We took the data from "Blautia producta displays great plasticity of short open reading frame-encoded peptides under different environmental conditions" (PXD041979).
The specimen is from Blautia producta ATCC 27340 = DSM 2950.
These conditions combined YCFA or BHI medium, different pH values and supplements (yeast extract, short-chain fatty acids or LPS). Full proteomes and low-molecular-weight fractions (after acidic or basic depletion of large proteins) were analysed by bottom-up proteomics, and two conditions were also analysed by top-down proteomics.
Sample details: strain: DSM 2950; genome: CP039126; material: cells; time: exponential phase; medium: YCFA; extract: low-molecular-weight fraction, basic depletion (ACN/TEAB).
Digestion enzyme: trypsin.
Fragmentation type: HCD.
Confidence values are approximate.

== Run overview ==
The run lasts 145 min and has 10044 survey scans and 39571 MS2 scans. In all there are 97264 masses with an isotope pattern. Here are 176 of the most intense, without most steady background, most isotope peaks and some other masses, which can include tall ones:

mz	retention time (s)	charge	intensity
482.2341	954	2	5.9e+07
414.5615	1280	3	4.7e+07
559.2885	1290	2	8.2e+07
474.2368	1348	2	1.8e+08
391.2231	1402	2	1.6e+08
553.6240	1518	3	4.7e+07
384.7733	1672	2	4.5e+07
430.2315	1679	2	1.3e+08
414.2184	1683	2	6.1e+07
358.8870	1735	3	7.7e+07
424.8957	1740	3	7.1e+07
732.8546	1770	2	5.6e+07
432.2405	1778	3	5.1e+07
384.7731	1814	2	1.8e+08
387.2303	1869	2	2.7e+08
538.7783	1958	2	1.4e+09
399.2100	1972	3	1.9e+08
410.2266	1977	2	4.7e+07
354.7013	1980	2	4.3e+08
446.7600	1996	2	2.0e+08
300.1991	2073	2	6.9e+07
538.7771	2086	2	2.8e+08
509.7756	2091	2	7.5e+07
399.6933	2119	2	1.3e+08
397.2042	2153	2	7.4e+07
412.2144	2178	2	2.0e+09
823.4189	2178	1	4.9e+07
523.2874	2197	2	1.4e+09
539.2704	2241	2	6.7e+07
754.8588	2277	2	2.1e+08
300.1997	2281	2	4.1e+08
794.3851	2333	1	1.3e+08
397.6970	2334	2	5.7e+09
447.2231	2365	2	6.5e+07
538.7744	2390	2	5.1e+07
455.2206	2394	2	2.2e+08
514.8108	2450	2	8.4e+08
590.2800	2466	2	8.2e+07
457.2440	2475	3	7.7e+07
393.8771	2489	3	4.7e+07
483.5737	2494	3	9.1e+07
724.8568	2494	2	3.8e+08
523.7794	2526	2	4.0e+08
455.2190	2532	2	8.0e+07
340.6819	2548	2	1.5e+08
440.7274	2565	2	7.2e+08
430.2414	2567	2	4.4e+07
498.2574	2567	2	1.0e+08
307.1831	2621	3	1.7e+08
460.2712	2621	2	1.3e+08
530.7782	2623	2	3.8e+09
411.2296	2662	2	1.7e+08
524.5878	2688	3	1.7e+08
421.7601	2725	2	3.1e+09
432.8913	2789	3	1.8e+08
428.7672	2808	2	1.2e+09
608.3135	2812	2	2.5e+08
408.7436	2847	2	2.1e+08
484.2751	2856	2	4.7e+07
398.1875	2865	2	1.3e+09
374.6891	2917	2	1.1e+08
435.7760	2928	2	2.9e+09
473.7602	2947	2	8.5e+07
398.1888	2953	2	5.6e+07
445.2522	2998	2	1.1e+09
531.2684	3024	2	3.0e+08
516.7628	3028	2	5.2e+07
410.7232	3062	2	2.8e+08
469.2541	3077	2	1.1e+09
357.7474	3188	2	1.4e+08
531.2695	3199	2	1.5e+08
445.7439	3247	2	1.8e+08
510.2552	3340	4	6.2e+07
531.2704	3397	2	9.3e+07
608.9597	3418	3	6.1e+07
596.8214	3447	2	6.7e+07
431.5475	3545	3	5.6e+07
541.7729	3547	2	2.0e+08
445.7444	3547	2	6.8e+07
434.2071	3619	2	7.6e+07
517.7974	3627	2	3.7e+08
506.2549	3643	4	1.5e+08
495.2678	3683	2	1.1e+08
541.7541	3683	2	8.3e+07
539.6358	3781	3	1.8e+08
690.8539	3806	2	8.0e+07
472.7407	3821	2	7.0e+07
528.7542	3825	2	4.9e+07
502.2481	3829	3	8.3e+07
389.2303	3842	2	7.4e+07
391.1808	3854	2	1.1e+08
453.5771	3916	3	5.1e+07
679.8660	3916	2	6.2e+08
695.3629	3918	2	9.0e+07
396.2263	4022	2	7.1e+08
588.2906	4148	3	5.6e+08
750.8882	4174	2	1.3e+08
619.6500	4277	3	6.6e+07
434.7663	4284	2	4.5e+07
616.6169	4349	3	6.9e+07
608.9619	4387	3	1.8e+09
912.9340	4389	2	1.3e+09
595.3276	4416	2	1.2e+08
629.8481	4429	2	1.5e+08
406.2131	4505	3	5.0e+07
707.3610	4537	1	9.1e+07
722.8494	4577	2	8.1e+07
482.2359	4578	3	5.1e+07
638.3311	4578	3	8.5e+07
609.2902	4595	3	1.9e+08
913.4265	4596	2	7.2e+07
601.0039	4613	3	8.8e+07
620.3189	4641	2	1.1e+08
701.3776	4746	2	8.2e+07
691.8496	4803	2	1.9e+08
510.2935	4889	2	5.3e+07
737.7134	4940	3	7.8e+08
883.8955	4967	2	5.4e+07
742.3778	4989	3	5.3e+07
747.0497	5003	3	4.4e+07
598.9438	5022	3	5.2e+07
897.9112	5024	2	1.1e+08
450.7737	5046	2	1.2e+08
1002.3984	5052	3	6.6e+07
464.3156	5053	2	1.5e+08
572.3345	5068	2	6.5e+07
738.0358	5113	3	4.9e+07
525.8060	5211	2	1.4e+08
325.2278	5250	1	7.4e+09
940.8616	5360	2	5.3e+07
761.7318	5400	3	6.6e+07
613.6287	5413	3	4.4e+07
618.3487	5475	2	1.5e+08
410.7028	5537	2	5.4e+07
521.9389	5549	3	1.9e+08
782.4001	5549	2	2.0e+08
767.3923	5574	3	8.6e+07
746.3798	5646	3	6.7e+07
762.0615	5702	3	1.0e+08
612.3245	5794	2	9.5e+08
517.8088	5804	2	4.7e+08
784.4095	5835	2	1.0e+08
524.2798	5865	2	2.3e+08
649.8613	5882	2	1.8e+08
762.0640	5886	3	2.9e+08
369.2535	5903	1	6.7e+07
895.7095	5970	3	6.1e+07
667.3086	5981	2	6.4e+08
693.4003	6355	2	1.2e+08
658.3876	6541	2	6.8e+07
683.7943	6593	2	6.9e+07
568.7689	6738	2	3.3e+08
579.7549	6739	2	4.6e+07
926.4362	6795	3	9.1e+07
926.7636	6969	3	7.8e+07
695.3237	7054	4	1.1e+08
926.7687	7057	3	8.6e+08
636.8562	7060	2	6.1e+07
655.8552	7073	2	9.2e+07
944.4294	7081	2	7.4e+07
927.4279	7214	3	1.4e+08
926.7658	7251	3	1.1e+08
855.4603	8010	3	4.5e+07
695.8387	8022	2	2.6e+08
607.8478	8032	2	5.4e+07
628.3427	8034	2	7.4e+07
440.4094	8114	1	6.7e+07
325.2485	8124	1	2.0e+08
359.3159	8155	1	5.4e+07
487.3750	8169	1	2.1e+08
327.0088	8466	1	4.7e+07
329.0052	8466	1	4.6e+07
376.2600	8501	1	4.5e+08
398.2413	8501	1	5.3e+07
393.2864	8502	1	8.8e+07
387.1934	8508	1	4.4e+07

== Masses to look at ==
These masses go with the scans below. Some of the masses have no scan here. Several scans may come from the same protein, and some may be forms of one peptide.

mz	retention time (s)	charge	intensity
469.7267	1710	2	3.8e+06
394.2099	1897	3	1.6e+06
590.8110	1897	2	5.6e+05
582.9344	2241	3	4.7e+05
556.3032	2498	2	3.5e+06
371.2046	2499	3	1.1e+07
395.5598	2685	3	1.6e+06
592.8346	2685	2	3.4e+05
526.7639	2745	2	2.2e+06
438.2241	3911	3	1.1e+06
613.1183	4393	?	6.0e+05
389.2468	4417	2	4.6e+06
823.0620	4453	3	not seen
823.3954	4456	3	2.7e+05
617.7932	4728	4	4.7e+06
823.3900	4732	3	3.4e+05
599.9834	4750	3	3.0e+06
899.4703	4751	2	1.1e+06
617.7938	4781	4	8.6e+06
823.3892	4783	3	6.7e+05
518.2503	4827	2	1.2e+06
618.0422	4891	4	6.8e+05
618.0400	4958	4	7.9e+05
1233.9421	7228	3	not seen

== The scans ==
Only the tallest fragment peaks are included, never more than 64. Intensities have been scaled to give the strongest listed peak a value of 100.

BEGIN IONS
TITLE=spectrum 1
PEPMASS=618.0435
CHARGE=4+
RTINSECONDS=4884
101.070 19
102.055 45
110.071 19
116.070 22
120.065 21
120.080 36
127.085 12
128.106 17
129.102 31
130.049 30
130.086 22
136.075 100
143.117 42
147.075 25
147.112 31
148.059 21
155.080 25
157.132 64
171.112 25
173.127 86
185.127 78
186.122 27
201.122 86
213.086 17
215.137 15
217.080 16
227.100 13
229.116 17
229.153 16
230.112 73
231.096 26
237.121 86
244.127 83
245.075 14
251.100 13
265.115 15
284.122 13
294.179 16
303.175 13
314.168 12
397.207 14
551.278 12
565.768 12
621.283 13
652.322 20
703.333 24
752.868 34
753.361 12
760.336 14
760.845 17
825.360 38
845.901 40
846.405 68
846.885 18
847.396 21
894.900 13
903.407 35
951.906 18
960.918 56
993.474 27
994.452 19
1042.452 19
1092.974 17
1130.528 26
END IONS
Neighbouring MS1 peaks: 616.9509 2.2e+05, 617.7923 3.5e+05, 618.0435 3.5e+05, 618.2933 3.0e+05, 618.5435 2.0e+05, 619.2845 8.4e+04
Putative peptide: IAVTYDN(+0.98)GEVFQHFGHTEQFK as its M+1 isotope [0.90]
Assigned peaks: y1 at 147.11, y2 at 294.18, y4 at 551.28, y5 at 652.32, y7 at 846.41, y8 at 993.47, y9 at 1130.53, y9²⁺ at 565.77, y11²⁺ at 703.33, y12²⁺ at 752.87, y14²⁺ at 845.90, y15²⁺ at 903.41, y16²⁺ at 960.92, y17²⁺ at 1042.45, y18²⁺ at 1092.97, b2 at 185.13, y1-H2O at 129.10, y1-NH3 at 130.09, y10-NH3²⁺ at 621.28, y15-NH3²⁺ at 894.90, y16-H2O²⁺ at 951.91, b7-H2O at 760.34, a2 at 157.13, internal AV-CO at 143.12, internal AV at 171.11, internal VT-CO at 173.13, internal VT at 201.12, internal TE-H2O at 213.09, internal EV at 229.12, internal TE at 231.10, internal TY-CO at 237.12, internal TY at 265.12, Q immonium at 101.07, E immonium at 102.06, H immonium at 110.07, F immonium at 120.08, Y immonium at 136.08

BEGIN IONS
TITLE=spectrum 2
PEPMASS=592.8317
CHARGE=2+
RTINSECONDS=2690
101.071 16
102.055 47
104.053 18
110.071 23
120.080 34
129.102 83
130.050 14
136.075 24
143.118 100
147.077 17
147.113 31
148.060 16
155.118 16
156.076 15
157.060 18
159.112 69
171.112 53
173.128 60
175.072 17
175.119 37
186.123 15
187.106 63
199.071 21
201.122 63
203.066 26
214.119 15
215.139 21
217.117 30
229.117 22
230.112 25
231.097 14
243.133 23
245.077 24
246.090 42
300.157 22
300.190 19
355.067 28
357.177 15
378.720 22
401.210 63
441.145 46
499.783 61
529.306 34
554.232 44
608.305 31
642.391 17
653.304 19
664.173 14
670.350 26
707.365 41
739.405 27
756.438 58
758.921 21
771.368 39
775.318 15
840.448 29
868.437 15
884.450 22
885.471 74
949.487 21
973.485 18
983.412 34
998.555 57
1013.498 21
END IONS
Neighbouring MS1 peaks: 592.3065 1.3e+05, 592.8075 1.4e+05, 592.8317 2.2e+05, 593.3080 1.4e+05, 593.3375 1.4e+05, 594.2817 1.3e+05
Putative peptide: SVLENLKPER [0.90]
Assigned peaks: y1 at 175.12, y3 at 401.21, y4 at 529.31, y5 at 642.39, y6 at 756.44, y6²⁺ at 378.72, y7 at 885.47, y8 at 998.56, y8²⁺ at 499.78, b2 at 187.11, b3 at 300.19, y6-NH3 at 739.41, y7-NH3 at 868.44, a2 at 159.11, internal LEN at 357.18, E immonium at 102.06

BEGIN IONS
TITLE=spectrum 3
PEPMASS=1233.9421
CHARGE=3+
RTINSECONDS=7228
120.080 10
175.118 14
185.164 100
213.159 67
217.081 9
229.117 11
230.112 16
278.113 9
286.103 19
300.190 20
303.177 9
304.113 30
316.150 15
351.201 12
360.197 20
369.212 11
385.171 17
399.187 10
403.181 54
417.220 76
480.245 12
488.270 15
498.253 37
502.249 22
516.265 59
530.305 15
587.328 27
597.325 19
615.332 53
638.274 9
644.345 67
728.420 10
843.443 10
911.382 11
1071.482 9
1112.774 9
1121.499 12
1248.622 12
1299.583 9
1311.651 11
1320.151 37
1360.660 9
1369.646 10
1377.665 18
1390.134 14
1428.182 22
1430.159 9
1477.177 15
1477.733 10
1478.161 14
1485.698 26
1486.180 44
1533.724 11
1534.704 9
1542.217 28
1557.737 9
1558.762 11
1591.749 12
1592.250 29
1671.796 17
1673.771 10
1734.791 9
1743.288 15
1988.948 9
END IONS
Putative peptide: IVSSEVIDTN[+0.9840]GSGHGALAGFLNQCGAQVLICGGIGGGAR [0.60]; IVSSEVIDTNGSGHGALAGFLN[+0.9840]QCGAQVLICGGIGGGAR [0.20]; IVSSEVIDTNGSGHGALAGFLNQCGAQ[+0.9840]VLICGGIGGGAR [0.05]
Assigned peaks, assuming the first: y1 at 175.12, y3 at 303.18, y4 at 360.20, y5 at 417.22, y6 at 530.31, y7 at 587.33, y8 at 644.35, b2 at 213.16, b3 at 300.19, b5 at 516.27, b6 at 615.33, b7 at 728.42, b8 at 843.44, b4-H2O at 369.21, b5-H2O at 498.25, b6-H2O at 597.33, a2 at 185.16, a5 at 488.27, internal SE at 217.08, internal EV at 229.12, internal SSE-H2O at 286.10, internal SSE at 304.11, internal SEV at 316.15, internal VSSE at 403.18, F immonium at 120.08

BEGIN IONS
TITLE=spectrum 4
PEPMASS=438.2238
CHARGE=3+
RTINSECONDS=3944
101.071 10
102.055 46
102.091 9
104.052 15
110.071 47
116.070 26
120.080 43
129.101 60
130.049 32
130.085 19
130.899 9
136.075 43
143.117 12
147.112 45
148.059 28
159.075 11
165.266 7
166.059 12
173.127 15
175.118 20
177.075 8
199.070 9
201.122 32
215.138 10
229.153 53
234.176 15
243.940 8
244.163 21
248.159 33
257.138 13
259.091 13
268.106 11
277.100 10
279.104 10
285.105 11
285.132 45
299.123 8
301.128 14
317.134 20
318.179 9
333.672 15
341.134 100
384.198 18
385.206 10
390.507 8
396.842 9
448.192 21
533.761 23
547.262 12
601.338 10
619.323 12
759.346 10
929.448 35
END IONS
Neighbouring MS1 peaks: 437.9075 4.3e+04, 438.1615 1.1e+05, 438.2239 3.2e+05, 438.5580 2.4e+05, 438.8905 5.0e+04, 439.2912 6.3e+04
Putative peptide: VFHYFEEITK [0.99]
Assigned peaks: y1 at 147.11, y2 at 248.16, y5 at 619.32, y7 at 929.45, y8²⁺ at 533.76, b3 at 384.20, b4 at 547.26, y1-H2O at 129.10, y1-NH3 at 130.09, y2-NH3²⁺ at 116.07, internal FHY at 448.19, E immonium at 102.06, H immonium at 110.07, F immonium at 120.08, Y immonium at 136.08

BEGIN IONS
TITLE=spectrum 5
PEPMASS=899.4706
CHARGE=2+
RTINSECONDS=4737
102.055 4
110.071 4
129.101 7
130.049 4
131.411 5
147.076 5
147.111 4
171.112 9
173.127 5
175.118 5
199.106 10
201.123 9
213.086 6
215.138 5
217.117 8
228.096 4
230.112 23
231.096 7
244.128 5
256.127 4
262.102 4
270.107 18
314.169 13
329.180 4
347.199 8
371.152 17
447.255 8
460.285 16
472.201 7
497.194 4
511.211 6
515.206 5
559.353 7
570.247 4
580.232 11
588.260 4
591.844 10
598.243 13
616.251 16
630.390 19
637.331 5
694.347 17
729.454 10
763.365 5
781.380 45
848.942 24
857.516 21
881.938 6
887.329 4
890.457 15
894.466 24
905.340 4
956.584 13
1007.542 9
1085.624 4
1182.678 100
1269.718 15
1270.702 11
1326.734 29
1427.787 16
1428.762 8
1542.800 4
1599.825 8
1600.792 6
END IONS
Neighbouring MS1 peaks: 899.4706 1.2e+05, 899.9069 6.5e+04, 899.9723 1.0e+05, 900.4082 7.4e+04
Putative peptide: TPGDTGSPEVQVAVLTAR [0.99]
Assigned peaks: y1 at 175.12, y3 at 347.20, y4 at 460.29, y5 at 559.35, y6 at 630.39, y7 at 729.45, y8 at 857.52, y9 at 956.58, y10 at 1085.62, y11 at 1182.68, y11²⁺ at 591.84, y12 at 1269.72, y13 at 1326.73, y14 at 1427.79, y15 at 1542.80, y16 at 1599.83, y17²⁺ at 848.94, b2 at 199.11, b3 at 256.13, b4 at 371.15, b5 at 472.20, b7 at 616.25, b6-H2O at 511.21, b7-H2O at 598.24, a2 at 171.11, a7 at 588.26, p-H2O²⁺ at 890.46, internal LT at 215.14, internal PGD at 270.11, internal PGDTGS at 515.21, E immonium at 102.06

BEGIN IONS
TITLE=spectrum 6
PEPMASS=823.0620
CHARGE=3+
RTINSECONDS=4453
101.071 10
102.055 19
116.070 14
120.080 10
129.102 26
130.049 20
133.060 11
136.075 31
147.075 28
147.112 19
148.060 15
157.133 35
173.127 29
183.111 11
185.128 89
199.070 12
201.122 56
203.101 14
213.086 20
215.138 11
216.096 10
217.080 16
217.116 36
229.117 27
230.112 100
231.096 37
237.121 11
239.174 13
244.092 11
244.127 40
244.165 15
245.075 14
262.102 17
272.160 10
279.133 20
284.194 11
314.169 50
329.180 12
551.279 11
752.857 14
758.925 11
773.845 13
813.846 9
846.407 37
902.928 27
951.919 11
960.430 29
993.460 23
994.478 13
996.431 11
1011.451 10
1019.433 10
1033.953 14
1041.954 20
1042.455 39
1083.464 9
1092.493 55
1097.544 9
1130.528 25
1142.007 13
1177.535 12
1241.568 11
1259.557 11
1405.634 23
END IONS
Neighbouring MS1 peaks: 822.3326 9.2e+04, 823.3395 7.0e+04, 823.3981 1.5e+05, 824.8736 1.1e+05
Putative peptide: IAVTYDNGEVFQHFGHTEQFK [0.99]
Assigned peaks: y1 at 147.11, y4 at 551.28, y7 at 846.41, y8 at 993.46, y9 at 1130.53, y11 at 1405.63, y12²⁺ at 752.86, y15²⁺ at 902.93, y16²⁺ at 960.43, y17²⁺ at 1041.95, y18²⁺ at 1092.49, y19²⁺ at 1142.01, y20²⁺ at 1177.54, b2 at 185.13, b3 at 284.19, y1-H2O at 129.10, y10-NH3 at 1241.57, y16-NH3²⁺ at 951.92, y18-H2O²⁺ at 1083.46, a2 at 157.13, internal AVT at 272.16, Q immonium at 101.07, E immonium at 102.06, F immonium at 120.08, Y immonium at 136.08, y17²⁺ M+1 at 1042.46

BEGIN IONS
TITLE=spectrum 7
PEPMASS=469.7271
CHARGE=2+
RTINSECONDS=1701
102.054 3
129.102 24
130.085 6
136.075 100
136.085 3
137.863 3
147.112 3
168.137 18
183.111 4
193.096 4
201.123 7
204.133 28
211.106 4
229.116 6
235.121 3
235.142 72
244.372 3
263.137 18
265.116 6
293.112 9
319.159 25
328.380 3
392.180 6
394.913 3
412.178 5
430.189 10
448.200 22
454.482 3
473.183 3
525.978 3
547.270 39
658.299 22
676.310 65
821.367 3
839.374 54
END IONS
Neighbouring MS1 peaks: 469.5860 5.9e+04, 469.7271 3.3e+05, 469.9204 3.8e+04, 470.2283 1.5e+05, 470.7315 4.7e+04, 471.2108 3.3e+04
Putative peptide: VYEVEDGK [0.99]
Assigned peaks: y1 at 147.11, y2 at 204.13, y3 at 319.16, y4 at 448.20, y5 at 547.27, y6 at 676.31, y7 at 839.37, b2 at 263.14, b3 at 392.18, y1-H2O at 129.10, y1-NH3 at 130.09, y4-H2O at 430.19, y6-H2O at 658.30, y7-H2O at 821.37, a2 at 235.14, internal EV-CO at 201.12, internal EV-H2O at 211.11, internal EV at 229.12, internal YE-CO at 265.12, internal YE at 293.11, internal EVED at 473.18, E immonium at 102.05, Y immonium at 136.08

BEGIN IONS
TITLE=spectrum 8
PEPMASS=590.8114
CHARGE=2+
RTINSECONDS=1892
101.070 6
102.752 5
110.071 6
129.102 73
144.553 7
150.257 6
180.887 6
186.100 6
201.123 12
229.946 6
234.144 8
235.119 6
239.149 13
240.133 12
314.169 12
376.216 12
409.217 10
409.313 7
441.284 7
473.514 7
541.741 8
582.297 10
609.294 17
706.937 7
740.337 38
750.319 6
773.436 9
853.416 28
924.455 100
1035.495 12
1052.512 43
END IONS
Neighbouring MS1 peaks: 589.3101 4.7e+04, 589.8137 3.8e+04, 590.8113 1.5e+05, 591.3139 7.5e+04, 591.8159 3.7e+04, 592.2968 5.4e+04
Putative peptide: KQAIMAEYAR [0.99]
Assigned peaks: y3 at 409.22, y5 at 609.29, y6 at 740.34, y7 at 853.42, y8 at 924.46, y9 at 1052.51, y9-NH3 at 1035.50, b2-H2O at 239.15, b2-NH3 at 240.13, p-NH3²⁺ at 582.30, Q immonium at 101.07

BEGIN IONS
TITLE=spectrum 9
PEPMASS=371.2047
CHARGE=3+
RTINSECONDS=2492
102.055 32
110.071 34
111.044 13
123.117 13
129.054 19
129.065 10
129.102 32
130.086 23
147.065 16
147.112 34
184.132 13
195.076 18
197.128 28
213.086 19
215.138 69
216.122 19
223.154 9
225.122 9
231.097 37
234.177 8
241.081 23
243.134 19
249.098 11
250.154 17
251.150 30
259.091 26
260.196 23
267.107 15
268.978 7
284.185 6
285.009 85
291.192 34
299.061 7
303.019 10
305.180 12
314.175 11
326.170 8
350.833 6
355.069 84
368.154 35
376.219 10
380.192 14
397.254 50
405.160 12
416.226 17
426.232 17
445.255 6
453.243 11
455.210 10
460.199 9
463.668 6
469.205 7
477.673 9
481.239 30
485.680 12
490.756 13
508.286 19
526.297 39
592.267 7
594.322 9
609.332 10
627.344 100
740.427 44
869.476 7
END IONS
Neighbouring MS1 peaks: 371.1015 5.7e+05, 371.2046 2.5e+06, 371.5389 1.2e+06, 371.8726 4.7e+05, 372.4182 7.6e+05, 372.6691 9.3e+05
Putative peptide: IEELTEHLK [0.99]
Assigned peaks: y1 at 147.11, y2 at 260.20, y3 at 397.25, y4 at 526.30, y5 at 627.34, y5²⁺ at 314.18, y6 at 740.43, y7 at 869.48, b2 at 243.13, y1-H2O at 129.10, y1-NH3 at 130.09, y4-H2O at 508.29, y5-H2O at 609.33, y7-H2O²⁺ at 426.23, y8-H2O²⁺ at 490.76, b2-H2O at 225.12, a2 at 215.14, internal TEH at 368.15, internal EHL at 380.19, internal LTEH at 481.24, E immonium at 102.06, H immonium at 110.07

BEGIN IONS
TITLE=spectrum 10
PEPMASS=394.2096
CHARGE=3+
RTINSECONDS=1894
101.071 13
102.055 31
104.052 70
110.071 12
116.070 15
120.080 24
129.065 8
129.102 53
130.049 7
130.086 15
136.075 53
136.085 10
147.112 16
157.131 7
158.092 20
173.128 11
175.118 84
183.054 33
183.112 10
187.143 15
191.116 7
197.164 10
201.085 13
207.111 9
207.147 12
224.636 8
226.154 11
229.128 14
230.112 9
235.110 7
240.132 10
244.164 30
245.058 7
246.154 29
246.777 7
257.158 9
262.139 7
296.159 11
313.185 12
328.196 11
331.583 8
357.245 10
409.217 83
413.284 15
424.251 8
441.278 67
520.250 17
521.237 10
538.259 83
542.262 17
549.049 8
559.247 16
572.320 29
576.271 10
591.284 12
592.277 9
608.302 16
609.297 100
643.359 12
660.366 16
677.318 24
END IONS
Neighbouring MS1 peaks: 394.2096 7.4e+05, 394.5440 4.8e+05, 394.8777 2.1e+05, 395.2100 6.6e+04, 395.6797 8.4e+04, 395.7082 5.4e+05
Putative peptide: KQAIMAEYAR [0.99]
Assigned peaks: y1 at 175.12, y2 at 246.15, y3 at 409.22, y4 at 538.26, y5 at 609.30, b2 at 257.16, b3 at 328.20, b4 at 441.28, b5 at 572.32, b6 at 643.36, y1-NH3 at 158.09, y2-NH3 at 229.13, y4-H2O at 520.25, y4-NH3 at 521.24, y5-H2O at 591.28, b2-NH3 at 240.13, b2-H2O²⁺ at 120.08, b4-NH3 at 424.25, a4 at 413.28, internal AE at 201.09, internal QAI at 313.19, Q immonium at 101.07, E immonium at 102.06, M immonium at 104.05, Y immonium at 136.08

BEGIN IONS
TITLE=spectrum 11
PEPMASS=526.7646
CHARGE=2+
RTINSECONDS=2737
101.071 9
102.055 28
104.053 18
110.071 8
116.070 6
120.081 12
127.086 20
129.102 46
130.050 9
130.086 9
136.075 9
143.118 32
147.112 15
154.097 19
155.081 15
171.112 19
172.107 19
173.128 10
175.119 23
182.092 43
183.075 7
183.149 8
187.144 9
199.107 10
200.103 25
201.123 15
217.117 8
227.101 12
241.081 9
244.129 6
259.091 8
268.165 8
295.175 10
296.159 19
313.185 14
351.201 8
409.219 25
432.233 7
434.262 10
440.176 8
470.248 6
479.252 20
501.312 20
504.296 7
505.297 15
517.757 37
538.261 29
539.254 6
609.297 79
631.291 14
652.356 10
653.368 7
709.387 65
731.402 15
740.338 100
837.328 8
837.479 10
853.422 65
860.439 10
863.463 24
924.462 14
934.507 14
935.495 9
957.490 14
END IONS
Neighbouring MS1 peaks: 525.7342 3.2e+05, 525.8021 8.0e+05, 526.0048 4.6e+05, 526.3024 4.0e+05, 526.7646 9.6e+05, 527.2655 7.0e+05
Against scan 10, this peptide measures about 128.09 Da lighter. The peaks in common include scan 10's y1, y3, y4 and y5. Moved by the same mass: that scan's b3 to 200.10 (b2 here), b4 to 313.19 (b3 here).
Putative peptide: QAIMAEYAR [0.99]
Assigned peaks: y1 at 175.12, y3 at 409.22, y4 at 538.26, y5 at 609.30, y6 at 740.34, y7 at 853.42, y8 at 924.46, b2 at 200.10, b3 at 313.19, b2-H2O at 182.09, b2-NH3 at 183.08, b3-H2O at 295.18, b3-NH3 at 296.16, a1 at 101.07, a2 at 172.11, p-H2O²⁺ at 517.76, E immonium at 102.06, M immonium at 104.05, Y immonium at 136.08

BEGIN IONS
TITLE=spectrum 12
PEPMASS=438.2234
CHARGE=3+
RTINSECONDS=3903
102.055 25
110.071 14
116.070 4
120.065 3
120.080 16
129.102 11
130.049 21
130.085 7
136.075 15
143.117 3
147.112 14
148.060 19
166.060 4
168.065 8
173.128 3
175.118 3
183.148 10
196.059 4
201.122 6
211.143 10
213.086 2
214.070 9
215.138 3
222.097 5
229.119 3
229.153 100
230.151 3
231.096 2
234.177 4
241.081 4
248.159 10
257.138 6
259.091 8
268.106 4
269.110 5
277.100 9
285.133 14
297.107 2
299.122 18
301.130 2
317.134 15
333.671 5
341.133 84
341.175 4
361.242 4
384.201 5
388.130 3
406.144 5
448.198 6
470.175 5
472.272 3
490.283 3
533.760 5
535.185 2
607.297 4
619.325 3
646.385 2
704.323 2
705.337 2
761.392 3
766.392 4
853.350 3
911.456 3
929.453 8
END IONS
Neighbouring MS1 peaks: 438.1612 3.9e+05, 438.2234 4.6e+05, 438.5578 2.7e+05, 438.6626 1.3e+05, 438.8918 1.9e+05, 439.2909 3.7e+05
Same precursor as scan 4. The peaks in common include scan 4's b3, y1, y2, y5, y7 and y8²⁺.
Putative peptide: VFHYFEEITK [0.99]
Assigned peaks: y1 at 147.11, y2 at 248.16, y3 at 361.24, y4 at 490.28, y5 at 619.33, y6 at 766.39, y7 at 929.45, y8²⁺ at 533.76, y9²⁺ at 607.30, b3 at 384.20, y1-H2O at 129.10, y1-NH3 at 130.09, y2-H2O at 230.15, y2-NH3²⁺ at 116.07, y4-H2O at 472.27, internal FHY at 448.20, E immonium at 102.06, H immonium at 110.07, F immonium at 120.08, Y immonium at 136.08

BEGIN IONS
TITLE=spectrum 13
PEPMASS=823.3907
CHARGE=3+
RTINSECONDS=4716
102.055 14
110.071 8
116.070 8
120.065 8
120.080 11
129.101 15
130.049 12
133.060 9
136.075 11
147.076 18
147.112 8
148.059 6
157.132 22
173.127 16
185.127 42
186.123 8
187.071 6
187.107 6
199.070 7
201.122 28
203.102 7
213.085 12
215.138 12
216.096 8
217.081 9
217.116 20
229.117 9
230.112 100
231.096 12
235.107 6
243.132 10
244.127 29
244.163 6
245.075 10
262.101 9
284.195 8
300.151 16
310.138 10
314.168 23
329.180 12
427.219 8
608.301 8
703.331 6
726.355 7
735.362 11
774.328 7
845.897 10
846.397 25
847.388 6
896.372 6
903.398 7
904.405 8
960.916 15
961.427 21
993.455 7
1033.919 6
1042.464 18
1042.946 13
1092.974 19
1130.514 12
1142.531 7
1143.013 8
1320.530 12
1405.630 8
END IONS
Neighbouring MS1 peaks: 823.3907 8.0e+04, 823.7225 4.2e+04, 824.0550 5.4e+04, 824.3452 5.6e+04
Against scan 6, this peptide measures about 0.99 Da heavier. The peaks in common include scan 6's b2, b3, y1, y7 and y9. Shifted by that mass, divided by the ion's charge: that scan's y16²⁺ to 960.92, y17²⁺ to 1042.46, y18²⁺ to 1092.97.
Putative peptide: IAVTYDN(+0.98)GEVFQHFGHTEQFK [0.90]
Assigned peaks: y1 at 147.11, y7 at 846.40, y9 at 1130.51, y11²⁺ at 703.33, y14²⁺ at 845.90, y15²⁺ at 903.40, y16²⁺ at 960.92, y17²⁺ at 1042.46, y18²⁺ at 1092.97, b2 at 185.13, b3 at 284.20, y1-H2O at 129.10, a2 at 157.13, E immonium at 102.06, H immonium at 110.07, F immonium at 120.08, Y immonium at 136.08

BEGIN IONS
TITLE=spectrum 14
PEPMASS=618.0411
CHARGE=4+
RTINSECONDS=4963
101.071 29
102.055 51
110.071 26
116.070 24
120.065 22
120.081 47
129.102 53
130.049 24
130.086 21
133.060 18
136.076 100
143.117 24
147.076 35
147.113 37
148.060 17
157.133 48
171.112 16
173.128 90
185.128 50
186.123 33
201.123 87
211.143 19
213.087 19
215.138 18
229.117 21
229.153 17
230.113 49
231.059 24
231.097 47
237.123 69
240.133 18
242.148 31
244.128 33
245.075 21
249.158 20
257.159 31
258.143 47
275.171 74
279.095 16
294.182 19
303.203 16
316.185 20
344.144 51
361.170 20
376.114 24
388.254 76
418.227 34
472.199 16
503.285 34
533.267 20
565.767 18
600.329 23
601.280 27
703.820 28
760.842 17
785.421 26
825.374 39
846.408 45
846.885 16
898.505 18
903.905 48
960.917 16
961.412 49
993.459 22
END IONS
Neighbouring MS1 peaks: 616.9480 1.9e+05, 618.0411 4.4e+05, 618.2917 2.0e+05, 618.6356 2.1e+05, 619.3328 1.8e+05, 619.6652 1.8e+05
Compared with scan 13, the neutral mass is about 0.99 Da heavier. Shared peaks include that scan's b2, y1 and y7. Moved by the same mass, divided by the ion's charge: scan 13's y11²⁺ to 703.82, y15²⁺ to 903.91, y16²⁺ to 961.41.
Putative peptide: IAVTYDN(+0.98)GEVFQ(+0.98)HFGHTEQFK [0.60]
Assigned peaks: y1 at 147.11, y2 at 294.18, y7 at 846.41, y9²⁺ at 565.77, y11²⁺ at 703.82, y15²⁺ at 903.91, y16²⁺ at 961.41, b2 at 185.13, y1-H2O at 129.10, y1-NH3 at 130.09, y4-H2O at 533.27, a2 at 157.13, Q immonium at 101.07, E immonium at 102.06, H immonium at 110.07, F immonium at 120.08, Y immonium at 136.08

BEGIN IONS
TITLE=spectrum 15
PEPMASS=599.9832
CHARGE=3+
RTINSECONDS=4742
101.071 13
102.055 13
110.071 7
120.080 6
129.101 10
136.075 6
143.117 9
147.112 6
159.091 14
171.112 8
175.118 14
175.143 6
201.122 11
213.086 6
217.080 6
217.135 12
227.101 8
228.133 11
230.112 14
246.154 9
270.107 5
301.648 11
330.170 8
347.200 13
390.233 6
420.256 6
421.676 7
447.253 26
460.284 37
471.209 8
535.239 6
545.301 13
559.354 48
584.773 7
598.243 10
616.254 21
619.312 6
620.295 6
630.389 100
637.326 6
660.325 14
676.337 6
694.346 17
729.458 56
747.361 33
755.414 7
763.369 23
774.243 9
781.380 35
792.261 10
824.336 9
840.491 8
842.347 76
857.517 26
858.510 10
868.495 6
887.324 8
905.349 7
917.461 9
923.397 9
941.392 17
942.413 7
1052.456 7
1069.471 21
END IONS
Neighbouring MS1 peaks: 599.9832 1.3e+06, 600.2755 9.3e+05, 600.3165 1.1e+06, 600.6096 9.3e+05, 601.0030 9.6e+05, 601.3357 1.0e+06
The same neutral mass as scan 5, in a different charge state and at about the same time. The peaks in common include that scan's b7, y1, y3, y4, y5, y6, y7 and y8.
Putative peptide: TPGDTGSPEVQVAVLTAR [0.98]
Assigned peaks: y1 at 175.12, y2 at 246.15, y3 at 347.20, y4 at 460.28, y5 at 559.35, y6 at 630.39, y7 at 729.46, y8 at 857.52, b7 at 616.25, b9 at 842.35, b11 at 1069.47, y8-NH3 at 840.49, y8-H2O²⁺ at 420.26, b7-H2O at 598.24, b9-H2O at 824.34, b10-H2O at 923.40, b11-NH3 at 1052.46, a2 at 171.11, a3 at 228.13, internal DT at 217.08, internal PE at 227.10, internal PGD at 270.11, Q immonium at 101.07, E immonium at 102.06

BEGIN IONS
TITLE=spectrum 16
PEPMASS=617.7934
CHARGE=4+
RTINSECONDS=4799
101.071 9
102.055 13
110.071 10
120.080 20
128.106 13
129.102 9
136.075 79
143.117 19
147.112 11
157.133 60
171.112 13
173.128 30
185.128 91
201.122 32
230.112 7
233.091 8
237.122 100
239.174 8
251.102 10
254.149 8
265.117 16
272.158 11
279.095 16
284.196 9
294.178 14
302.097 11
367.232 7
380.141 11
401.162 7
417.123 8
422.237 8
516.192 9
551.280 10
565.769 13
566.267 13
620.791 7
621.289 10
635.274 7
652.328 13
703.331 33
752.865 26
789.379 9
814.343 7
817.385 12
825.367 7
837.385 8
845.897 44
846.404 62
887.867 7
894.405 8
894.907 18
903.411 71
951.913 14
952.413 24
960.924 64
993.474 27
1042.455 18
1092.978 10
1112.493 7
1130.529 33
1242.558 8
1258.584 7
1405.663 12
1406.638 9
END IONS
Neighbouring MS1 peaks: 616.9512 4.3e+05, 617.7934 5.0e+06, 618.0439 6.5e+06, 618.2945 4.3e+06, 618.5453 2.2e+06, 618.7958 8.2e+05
Same neutral mass as scan 13, at another charge. Shared peaks include that scan's y7, y9, y11²⁺, y14²⁺, y15²⁺, y16²⁺, y17²⁺ and y18²⁺.
Putative peptide: IAVTYDN(+0.98)GEVFQHFGHTEQFK [0.99]
Assigned peaks: y1 at 147.11, y2 at 294.18, y3 at 422.24, y4 at 551.28, y5 at 652.33, y6 at 789.38, y7 at 846.40, y8 at 993.47, y9 at 1130.53, y9²⁺ at 565.77, y10 at 1258.58, y11 at 1405.66, y11²⁺ at 703.33, y12²⁺ at 752.87, y13²⁺ at 817.39, y14²⁺ at 845.90, y15²⁺ at 903.41, y16²⁺ at 960.92, y17²⁺ at 1042.46, y18²⁺ at 1092.98, b2 at 185.13, b3 at 284.20, y1-H2O at 129.10, y10-H2O²⁺ at 620.79, y10-NH3²⁺ at 621.29, y14-NH3²⁺ at 837.39, y15-H2O²⁺ at 894.41, y16-H2O²⁺ at 951.91, y16-NH3²⁺ at 952.41, b4-H2O at 367.23, a2 at 157.13, internal AV-CO at 143.12, internal AV at 171.11, internal VT-CO at 173.13, internal VT at 201.12, internal TY-CO at 237.12, internal YD-CO at 251.10, internal AVT-H2O at 254.15, internal TY at 265.12, internal AVT at 272.16, internal YD at 279.10, internal N(+0.98)GE at 302.10, internal TYD at 380.14, internal N(+0.98)GEV at 401.16, internal DN(+0.98)GE at 417.12, Q immonium at 101.07, E immonium at 102.06, H immonium at 110.07, F immonium at 120.08, Y immonium at 136.08, y9²⁺ M+1 at 566.27

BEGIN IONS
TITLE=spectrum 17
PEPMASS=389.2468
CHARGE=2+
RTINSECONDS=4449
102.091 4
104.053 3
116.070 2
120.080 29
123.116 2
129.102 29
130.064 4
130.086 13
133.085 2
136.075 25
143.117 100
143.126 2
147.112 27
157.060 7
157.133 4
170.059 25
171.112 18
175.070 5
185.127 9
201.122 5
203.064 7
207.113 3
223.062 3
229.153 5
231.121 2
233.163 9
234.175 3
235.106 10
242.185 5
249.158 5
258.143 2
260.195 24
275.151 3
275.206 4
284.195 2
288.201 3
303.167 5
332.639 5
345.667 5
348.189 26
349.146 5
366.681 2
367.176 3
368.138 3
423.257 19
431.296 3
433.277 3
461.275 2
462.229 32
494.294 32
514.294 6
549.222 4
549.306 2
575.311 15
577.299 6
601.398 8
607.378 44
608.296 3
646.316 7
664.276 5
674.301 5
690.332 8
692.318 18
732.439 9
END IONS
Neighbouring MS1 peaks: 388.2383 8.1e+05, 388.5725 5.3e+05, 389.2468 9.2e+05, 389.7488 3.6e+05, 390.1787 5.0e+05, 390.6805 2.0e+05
Putative peptide: GLLAYLK [0.98]
Assigned peaks: y1 at 147.11, y2 at 260.20, y3 at 423.26, y4 at 494.29, y5 at 607.38, b2 at 171.11, b3 at 284.20, y1-H2O at 129.10, y1-NH3 at 130.09, y2-H2O at 242.19, a2 at 143.12, internal LA-CO at 157.13, internal LA at 185.13, internal AY-CO at 207.11, internal AY at 235.11, internal LAY at 348.19, internal LLAY at 461.28, Y immonium at 136.08

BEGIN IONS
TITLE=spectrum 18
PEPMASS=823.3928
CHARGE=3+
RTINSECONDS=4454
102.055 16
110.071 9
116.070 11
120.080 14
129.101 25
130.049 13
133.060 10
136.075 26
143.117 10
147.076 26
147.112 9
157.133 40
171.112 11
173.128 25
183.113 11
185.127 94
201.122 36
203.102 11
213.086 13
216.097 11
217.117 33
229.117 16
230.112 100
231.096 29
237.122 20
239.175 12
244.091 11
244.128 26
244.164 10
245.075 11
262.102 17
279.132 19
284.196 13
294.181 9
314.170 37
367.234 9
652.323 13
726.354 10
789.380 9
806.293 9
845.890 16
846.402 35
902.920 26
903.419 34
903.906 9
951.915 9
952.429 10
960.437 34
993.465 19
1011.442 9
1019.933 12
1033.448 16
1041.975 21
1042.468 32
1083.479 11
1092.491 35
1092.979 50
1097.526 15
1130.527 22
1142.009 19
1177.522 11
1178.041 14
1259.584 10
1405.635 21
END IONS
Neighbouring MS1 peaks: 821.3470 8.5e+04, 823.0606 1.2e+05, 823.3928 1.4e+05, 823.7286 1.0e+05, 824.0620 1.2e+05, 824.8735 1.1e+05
Putative peptide: IAVTYDNGEVFQHFGHTEQFK as its M+1 isotope [0.90]; IAVTYDN(+0.98)GEVFQHFGHTEQFK [0.05]
Deamidation and a 13C precursor both add about 1 Da.
Assigned peaks, assuming the first: y1 at 147.11, y2 at 294.18, y5 at 652.32, y6 at 789.38, y7 at 846.40, y8 at 993.47, y9 at 1130.53, y11 at 1405.64, y14²⁺ at 845.89, y15²⁺ at 902.92, y16²⁺ at 960.44, y17²⁺ at 1041.98, y18²⁺ at 1092.49, y19²⁺ at 1142.01, y20²⁺ at 1177.52, b2 at 185.13, b3 at 284.20, y1-H2O at 129.10, y16-NH3²⁺ at 951.92, y17-NH3²⁺ at 1033.45, y18-H2O²⁺ at 1083.48, b4-H2O at 367.23, a2 at 157.13, E immonium at 102.06, H immonium at 110.07, F immonium at 120.08, Y immonium at 136.08, y15²⁺ M+1 at 903.42, y17²⁺ M+1 at 1042.47

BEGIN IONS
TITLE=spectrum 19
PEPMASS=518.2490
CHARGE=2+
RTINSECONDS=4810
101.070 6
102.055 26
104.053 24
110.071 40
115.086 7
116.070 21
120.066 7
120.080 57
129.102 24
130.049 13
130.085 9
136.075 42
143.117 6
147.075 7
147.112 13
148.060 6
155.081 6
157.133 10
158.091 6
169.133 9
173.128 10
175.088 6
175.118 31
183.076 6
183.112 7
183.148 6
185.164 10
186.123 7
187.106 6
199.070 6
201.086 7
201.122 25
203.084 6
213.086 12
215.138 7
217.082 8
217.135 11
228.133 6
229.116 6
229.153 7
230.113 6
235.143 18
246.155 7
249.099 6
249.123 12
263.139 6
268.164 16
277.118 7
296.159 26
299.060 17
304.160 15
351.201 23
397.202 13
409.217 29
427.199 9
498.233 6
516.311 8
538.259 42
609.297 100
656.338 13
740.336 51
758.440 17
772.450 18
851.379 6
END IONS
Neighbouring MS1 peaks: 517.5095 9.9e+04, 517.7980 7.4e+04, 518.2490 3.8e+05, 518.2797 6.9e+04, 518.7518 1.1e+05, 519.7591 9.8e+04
Compared with scan 11, the neutral mass is about 17.03 Da lighter. The peaks in common include scan 11's y1, y3, y4, y5 and y6. Shifted by that mass: that scan's b2 to 183.08, b3 to 296.16.
Putative peptide: (-17.03)-QAIMAEYAR [0.99]
Assigned peaks: y1 at 175.12, y2 at 246.16, y3 at 409.22, y4 at 538.26, y5 at 609.30, y6 at 740.34, b2 at 183.08, b3 at 296.16, b4 at 427.20, b5 at 498.23, y1-NH3 at 158.09, a2 at 155.08, a3 at 268.16, internal MA-CO at 175.09, internal AE at 201.09, internal MA at 203.08, Q immonium at 101.07, E immonium at 102.06, M immonium at 104.05, Y immonium at 136.08

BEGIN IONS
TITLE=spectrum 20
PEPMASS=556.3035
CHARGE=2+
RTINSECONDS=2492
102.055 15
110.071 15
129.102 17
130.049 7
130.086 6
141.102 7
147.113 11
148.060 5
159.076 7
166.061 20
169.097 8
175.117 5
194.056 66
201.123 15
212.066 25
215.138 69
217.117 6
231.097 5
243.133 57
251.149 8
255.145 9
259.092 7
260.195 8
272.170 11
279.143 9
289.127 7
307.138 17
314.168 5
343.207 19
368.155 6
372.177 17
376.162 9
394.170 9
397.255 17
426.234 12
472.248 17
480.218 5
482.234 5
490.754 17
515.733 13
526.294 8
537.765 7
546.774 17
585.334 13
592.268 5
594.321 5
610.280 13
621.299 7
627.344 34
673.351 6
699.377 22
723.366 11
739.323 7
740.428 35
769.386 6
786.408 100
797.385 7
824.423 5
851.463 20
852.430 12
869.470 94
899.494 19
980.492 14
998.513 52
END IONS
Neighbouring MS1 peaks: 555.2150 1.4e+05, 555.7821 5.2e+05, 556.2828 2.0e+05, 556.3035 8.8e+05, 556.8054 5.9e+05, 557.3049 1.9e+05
Same neutral mass as scan 9, at another charge and at about the same time. The peaks in common include scan 9's b2, y1, y2, y3, y4, y5, y6 and y7.
Putative peptide: IEELTEHLK [0.99]
Assigned peaks: y1 at 147.11, y2 at 260.20, y3 at 397.26, y4 at 526.29, y5 at 627.34, y6 at 740.43, y7 at 869.47, y8 at 998.51, b2 at 243.13, b3 at 372.18, y1-H2O at 129.10, y1-NH3 at 130.09, y7-H2O at 851.46, y7-H2O²⁺ at 426.23, y8-H2O²⁺ at 490.75, a2 at 215.14, internal TE at 231.10, internal HL at 251.15, internal EE at 259.09, internal TEH at 368.16, E immonium at 102.06, H immonium at 110.07

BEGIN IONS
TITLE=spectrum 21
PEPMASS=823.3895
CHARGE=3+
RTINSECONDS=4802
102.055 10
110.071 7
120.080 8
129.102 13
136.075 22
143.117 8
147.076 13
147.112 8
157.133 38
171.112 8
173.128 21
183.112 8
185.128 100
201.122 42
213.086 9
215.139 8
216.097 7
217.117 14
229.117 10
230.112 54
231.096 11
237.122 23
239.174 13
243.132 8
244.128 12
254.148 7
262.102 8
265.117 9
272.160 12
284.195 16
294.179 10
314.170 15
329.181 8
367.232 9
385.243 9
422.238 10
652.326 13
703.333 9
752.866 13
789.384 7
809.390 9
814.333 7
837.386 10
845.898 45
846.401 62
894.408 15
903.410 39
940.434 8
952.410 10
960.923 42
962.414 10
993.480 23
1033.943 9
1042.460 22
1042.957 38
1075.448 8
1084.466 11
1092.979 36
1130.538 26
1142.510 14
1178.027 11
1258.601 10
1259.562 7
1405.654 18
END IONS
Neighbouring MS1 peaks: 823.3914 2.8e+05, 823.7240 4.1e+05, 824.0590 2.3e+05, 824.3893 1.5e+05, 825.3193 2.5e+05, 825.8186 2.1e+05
Same neutral mass as scan 16, at another charge and at about the same time. The peaks in common include that scan's y11, y11²⁺, y12²⁺, y14²⁺, y15²⁺, y16²⁺, y17²⁺ and y18²⁺.
Putative peptide: IAVTYDN(+0.98)GEVFQHFGHTEQFK [0.99]
Assigned peaks: y1 at 147.11, y2 at 294.18, y3 at 422.24, y5 at 652.33, y6 at 789.38, y7 at 846.40, y8 at 993.48, y9 at 1130.54, y10 at 1258.60, y11 at 1405.65, y11²⁺ at 703.33, y12²⁺ at 752.87, y14²⁺ at 845.90, y15²⁺ at 903.41, y16²⁺ at 960.92, y17²⁺ at 1042.46, y18²⁺ at 1092.98, y19²⁺ at 1142.51, y20²⁺ at 1178.03, b2 at 185.13, b3 at 284.20, b4 at 385.24, y1-H2O at 129.10, y14-NH3²⁺ at 837.39, y15-H2O²⁺ at 894.41, y16-NH3²⁺ at 952.41, y17-NH3²⁺ at 1033.94, y18-NH3²⁺ at 1084.47, b4-H2O at 367.23, a2 at 157.13, internal AV-CO at 143.12, internal AV at 171.11, internal VT-CO at 173.13, internal VT-H2O at 183.11, internal VT at 201.12, internal TE-H2O at 213.09, internal EV at 229.12, internal TE at 231.10, internal TY-CO at 237.12, internal AVT-H2O at 254.15, internal TY at 265.12, internal AVT at 272.16, E immonium at 102.06, H immonium at 110.07, F immonium at 120.08, Y immonium at 136.08, y17²⁺ M+1 at 1042.96

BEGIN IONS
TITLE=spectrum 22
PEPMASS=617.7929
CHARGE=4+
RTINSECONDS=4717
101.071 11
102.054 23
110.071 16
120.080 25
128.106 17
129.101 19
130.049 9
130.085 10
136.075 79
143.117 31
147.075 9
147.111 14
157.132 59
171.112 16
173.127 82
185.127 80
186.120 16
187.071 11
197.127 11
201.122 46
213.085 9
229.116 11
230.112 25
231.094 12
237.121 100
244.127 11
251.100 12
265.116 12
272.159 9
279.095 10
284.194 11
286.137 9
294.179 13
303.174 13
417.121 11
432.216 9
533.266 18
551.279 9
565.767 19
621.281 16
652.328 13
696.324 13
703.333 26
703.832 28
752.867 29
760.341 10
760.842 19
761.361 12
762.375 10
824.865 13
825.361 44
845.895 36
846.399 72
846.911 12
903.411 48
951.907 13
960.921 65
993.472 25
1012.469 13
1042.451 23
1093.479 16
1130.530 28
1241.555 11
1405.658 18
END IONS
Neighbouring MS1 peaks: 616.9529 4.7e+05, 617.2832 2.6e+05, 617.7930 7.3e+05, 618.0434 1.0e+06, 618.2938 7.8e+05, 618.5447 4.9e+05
The same precursor as scan 16. Recurring here: scan 16's y9²⁺, y11, y11²⁺, y12²⁺, y14²⁺, y15²⁺, y16²⁺ and y17²⁺.
Putative peptide: IAVTYDN(+0.98)GEVFQHFGHTEQFK [0.99]
Assigned peaks: y1 at 147.11, y2 at 294.18, y4 at 551.28, y5 at 652.33, y7 at 846.40, y8 at 993.47, y9 at 1130.53, y9²⁺ at 565.77, y11 at 1405.66, y11²⁺ at 703.33, y12²⁺ at 752.87, y14²⁺ at 845.90, y15²⁺ at 903.41, y16²⁺ at 960.92, y17²⁺ at 1042.45, b2 at 185.13, b3 at 284.19, y1-H2O at 129.10, y1-NH3 at 130.09, y4-H2O at 533.27, y10-NH3 at 1241.56, y10-NH3²⁺ at 621.28, y16-H2O²⁺ at 951.91, b7-H2O at 760.34, a2 at 157.13, internal AV-CO at 143.12, internal AV at 171.11, internal VT-CO at 173.13, internal GE at 187.07, internal VT at 201.12, internal TE-H2O at 213.09, internal EV at 229.12, internal TE at 231.09, internal TY-CO at 237.12, internal YD-CO at 251.10, internal TY at 265.12, internal AVT at 272.16, internal YD at 279.10, internal GEV at 286.14, internal DN(+0.98)GE at 417.12, Q immonium at 101.07, E immonium at 102.05, H immonium at 110.07, F immonium at 120.08, Y immonium at 136.08, y11²⁺ M+1 at 703.83

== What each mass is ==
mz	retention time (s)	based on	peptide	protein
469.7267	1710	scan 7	VYEVEDGK	DUF134 domain-containing protein (A0ABX6JJ92)
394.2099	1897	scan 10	KQAIMAEYAR	rpsO
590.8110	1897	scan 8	KQAIMAEYAR	rpsO
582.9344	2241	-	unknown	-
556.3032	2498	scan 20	IEELTEHLK	rpsO
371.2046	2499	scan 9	IEELTEHLK	rpsO
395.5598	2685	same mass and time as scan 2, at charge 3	SVLENLKPER	Aminoacyl-histidine dipeptidase (A0ABX6J2Q6)
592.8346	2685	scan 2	SVLENLKPER	Aminoacyl-histidine dipeptidase (A0ABX6J2Q6)
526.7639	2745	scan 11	QAIMAEYAR	rpsO
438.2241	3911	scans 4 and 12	VFHYFEEITK	Aminoacyl-histidine dipeptidase (A0ABX6J2Q6)
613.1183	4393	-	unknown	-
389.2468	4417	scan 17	GLLAYLK	rpsO
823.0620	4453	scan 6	IAVTYDNGEVFQHFGHTEQFK	DUF134 domain-containing protein (A0ABX6JJ92)
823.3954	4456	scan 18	IAVTYDNGEVFQHFGHTEQFK as its M+1 isotope	DUF134 domain-containing protein (A0ABX6JJ92)
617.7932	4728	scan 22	IAVTYDN(+0.98)GEVFQHFGHTEQFK	DUF134 domain-containing protein (A0ABX6JJ92)
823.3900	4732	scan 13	IAVTYDN(+0.98)GEVFQHFGHTEQFK	DUF134 domain-containing protein (A0ABX6JJ92)
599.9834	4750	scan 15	TPGDTGSPEVQVAVLTAR	rpsO
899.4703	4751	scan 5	TPGDTGSPEVQVAVLTAR	rpsO
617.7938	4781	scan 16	IAVTYDN(+0.98)GEVFQHFGHTEQFK	DUF134 domain-containing protein (A0ABX6JJ92)
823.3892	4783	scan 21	IAVTYDN(+0.98)GEVFQHFGHTEQFK	DUF134 domain-containing protein (A0ABX6JJ92)
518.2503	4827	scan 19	(-17.03)-QAIMAEYAR	rpsO
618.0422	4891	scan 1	IAVTYDN(+0.98)GEVFQHFGHTEQFK as its M+1 isotope	DUF134 domain-containing protein (A0ABX6JJ92)
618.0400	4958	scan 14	IAVTYDN(+0.98)GEVFQ(+0.98)HFGHTEQFK (uncertain)	DUF134 domain-containing protein (A0ABX6JJ92), if the peptide is right
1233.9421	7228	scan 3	IVSSEVIDTN[+0.9840]GSGHGALAGFLNQCGAQVLICGGIGGGAR (uncertain)	DUF134 domain-containing protein (A0ABX6JJ92), if the peptide is right

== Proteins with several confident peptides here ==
- Scans 1, 6, 7, 13, 16, 18, 21 and 22: 2 peptides of DUF134 domain-containing protein (GXM18_27220, A0ABX6JJ92). These scans cover residues 119-147 of its 249 residues. Scans 3 and 14 may belong here too.
- Scans 2, 4 and 12: 2 peptides of Aminoacyl-histidine dipeptidase (GXM18_01970, A0ABX6J2Q6). These scans cover residues 2-21 of its 482 residues.
- Scans 5, 8, 9, 10, 11, 15, 17, 19 and 20: 5 peptides of Small ribosomal subunit protein uS15 (rpsO, A0ABX6J8A3). These scans cover residues 7-43 and 64-70 of its 88 residues.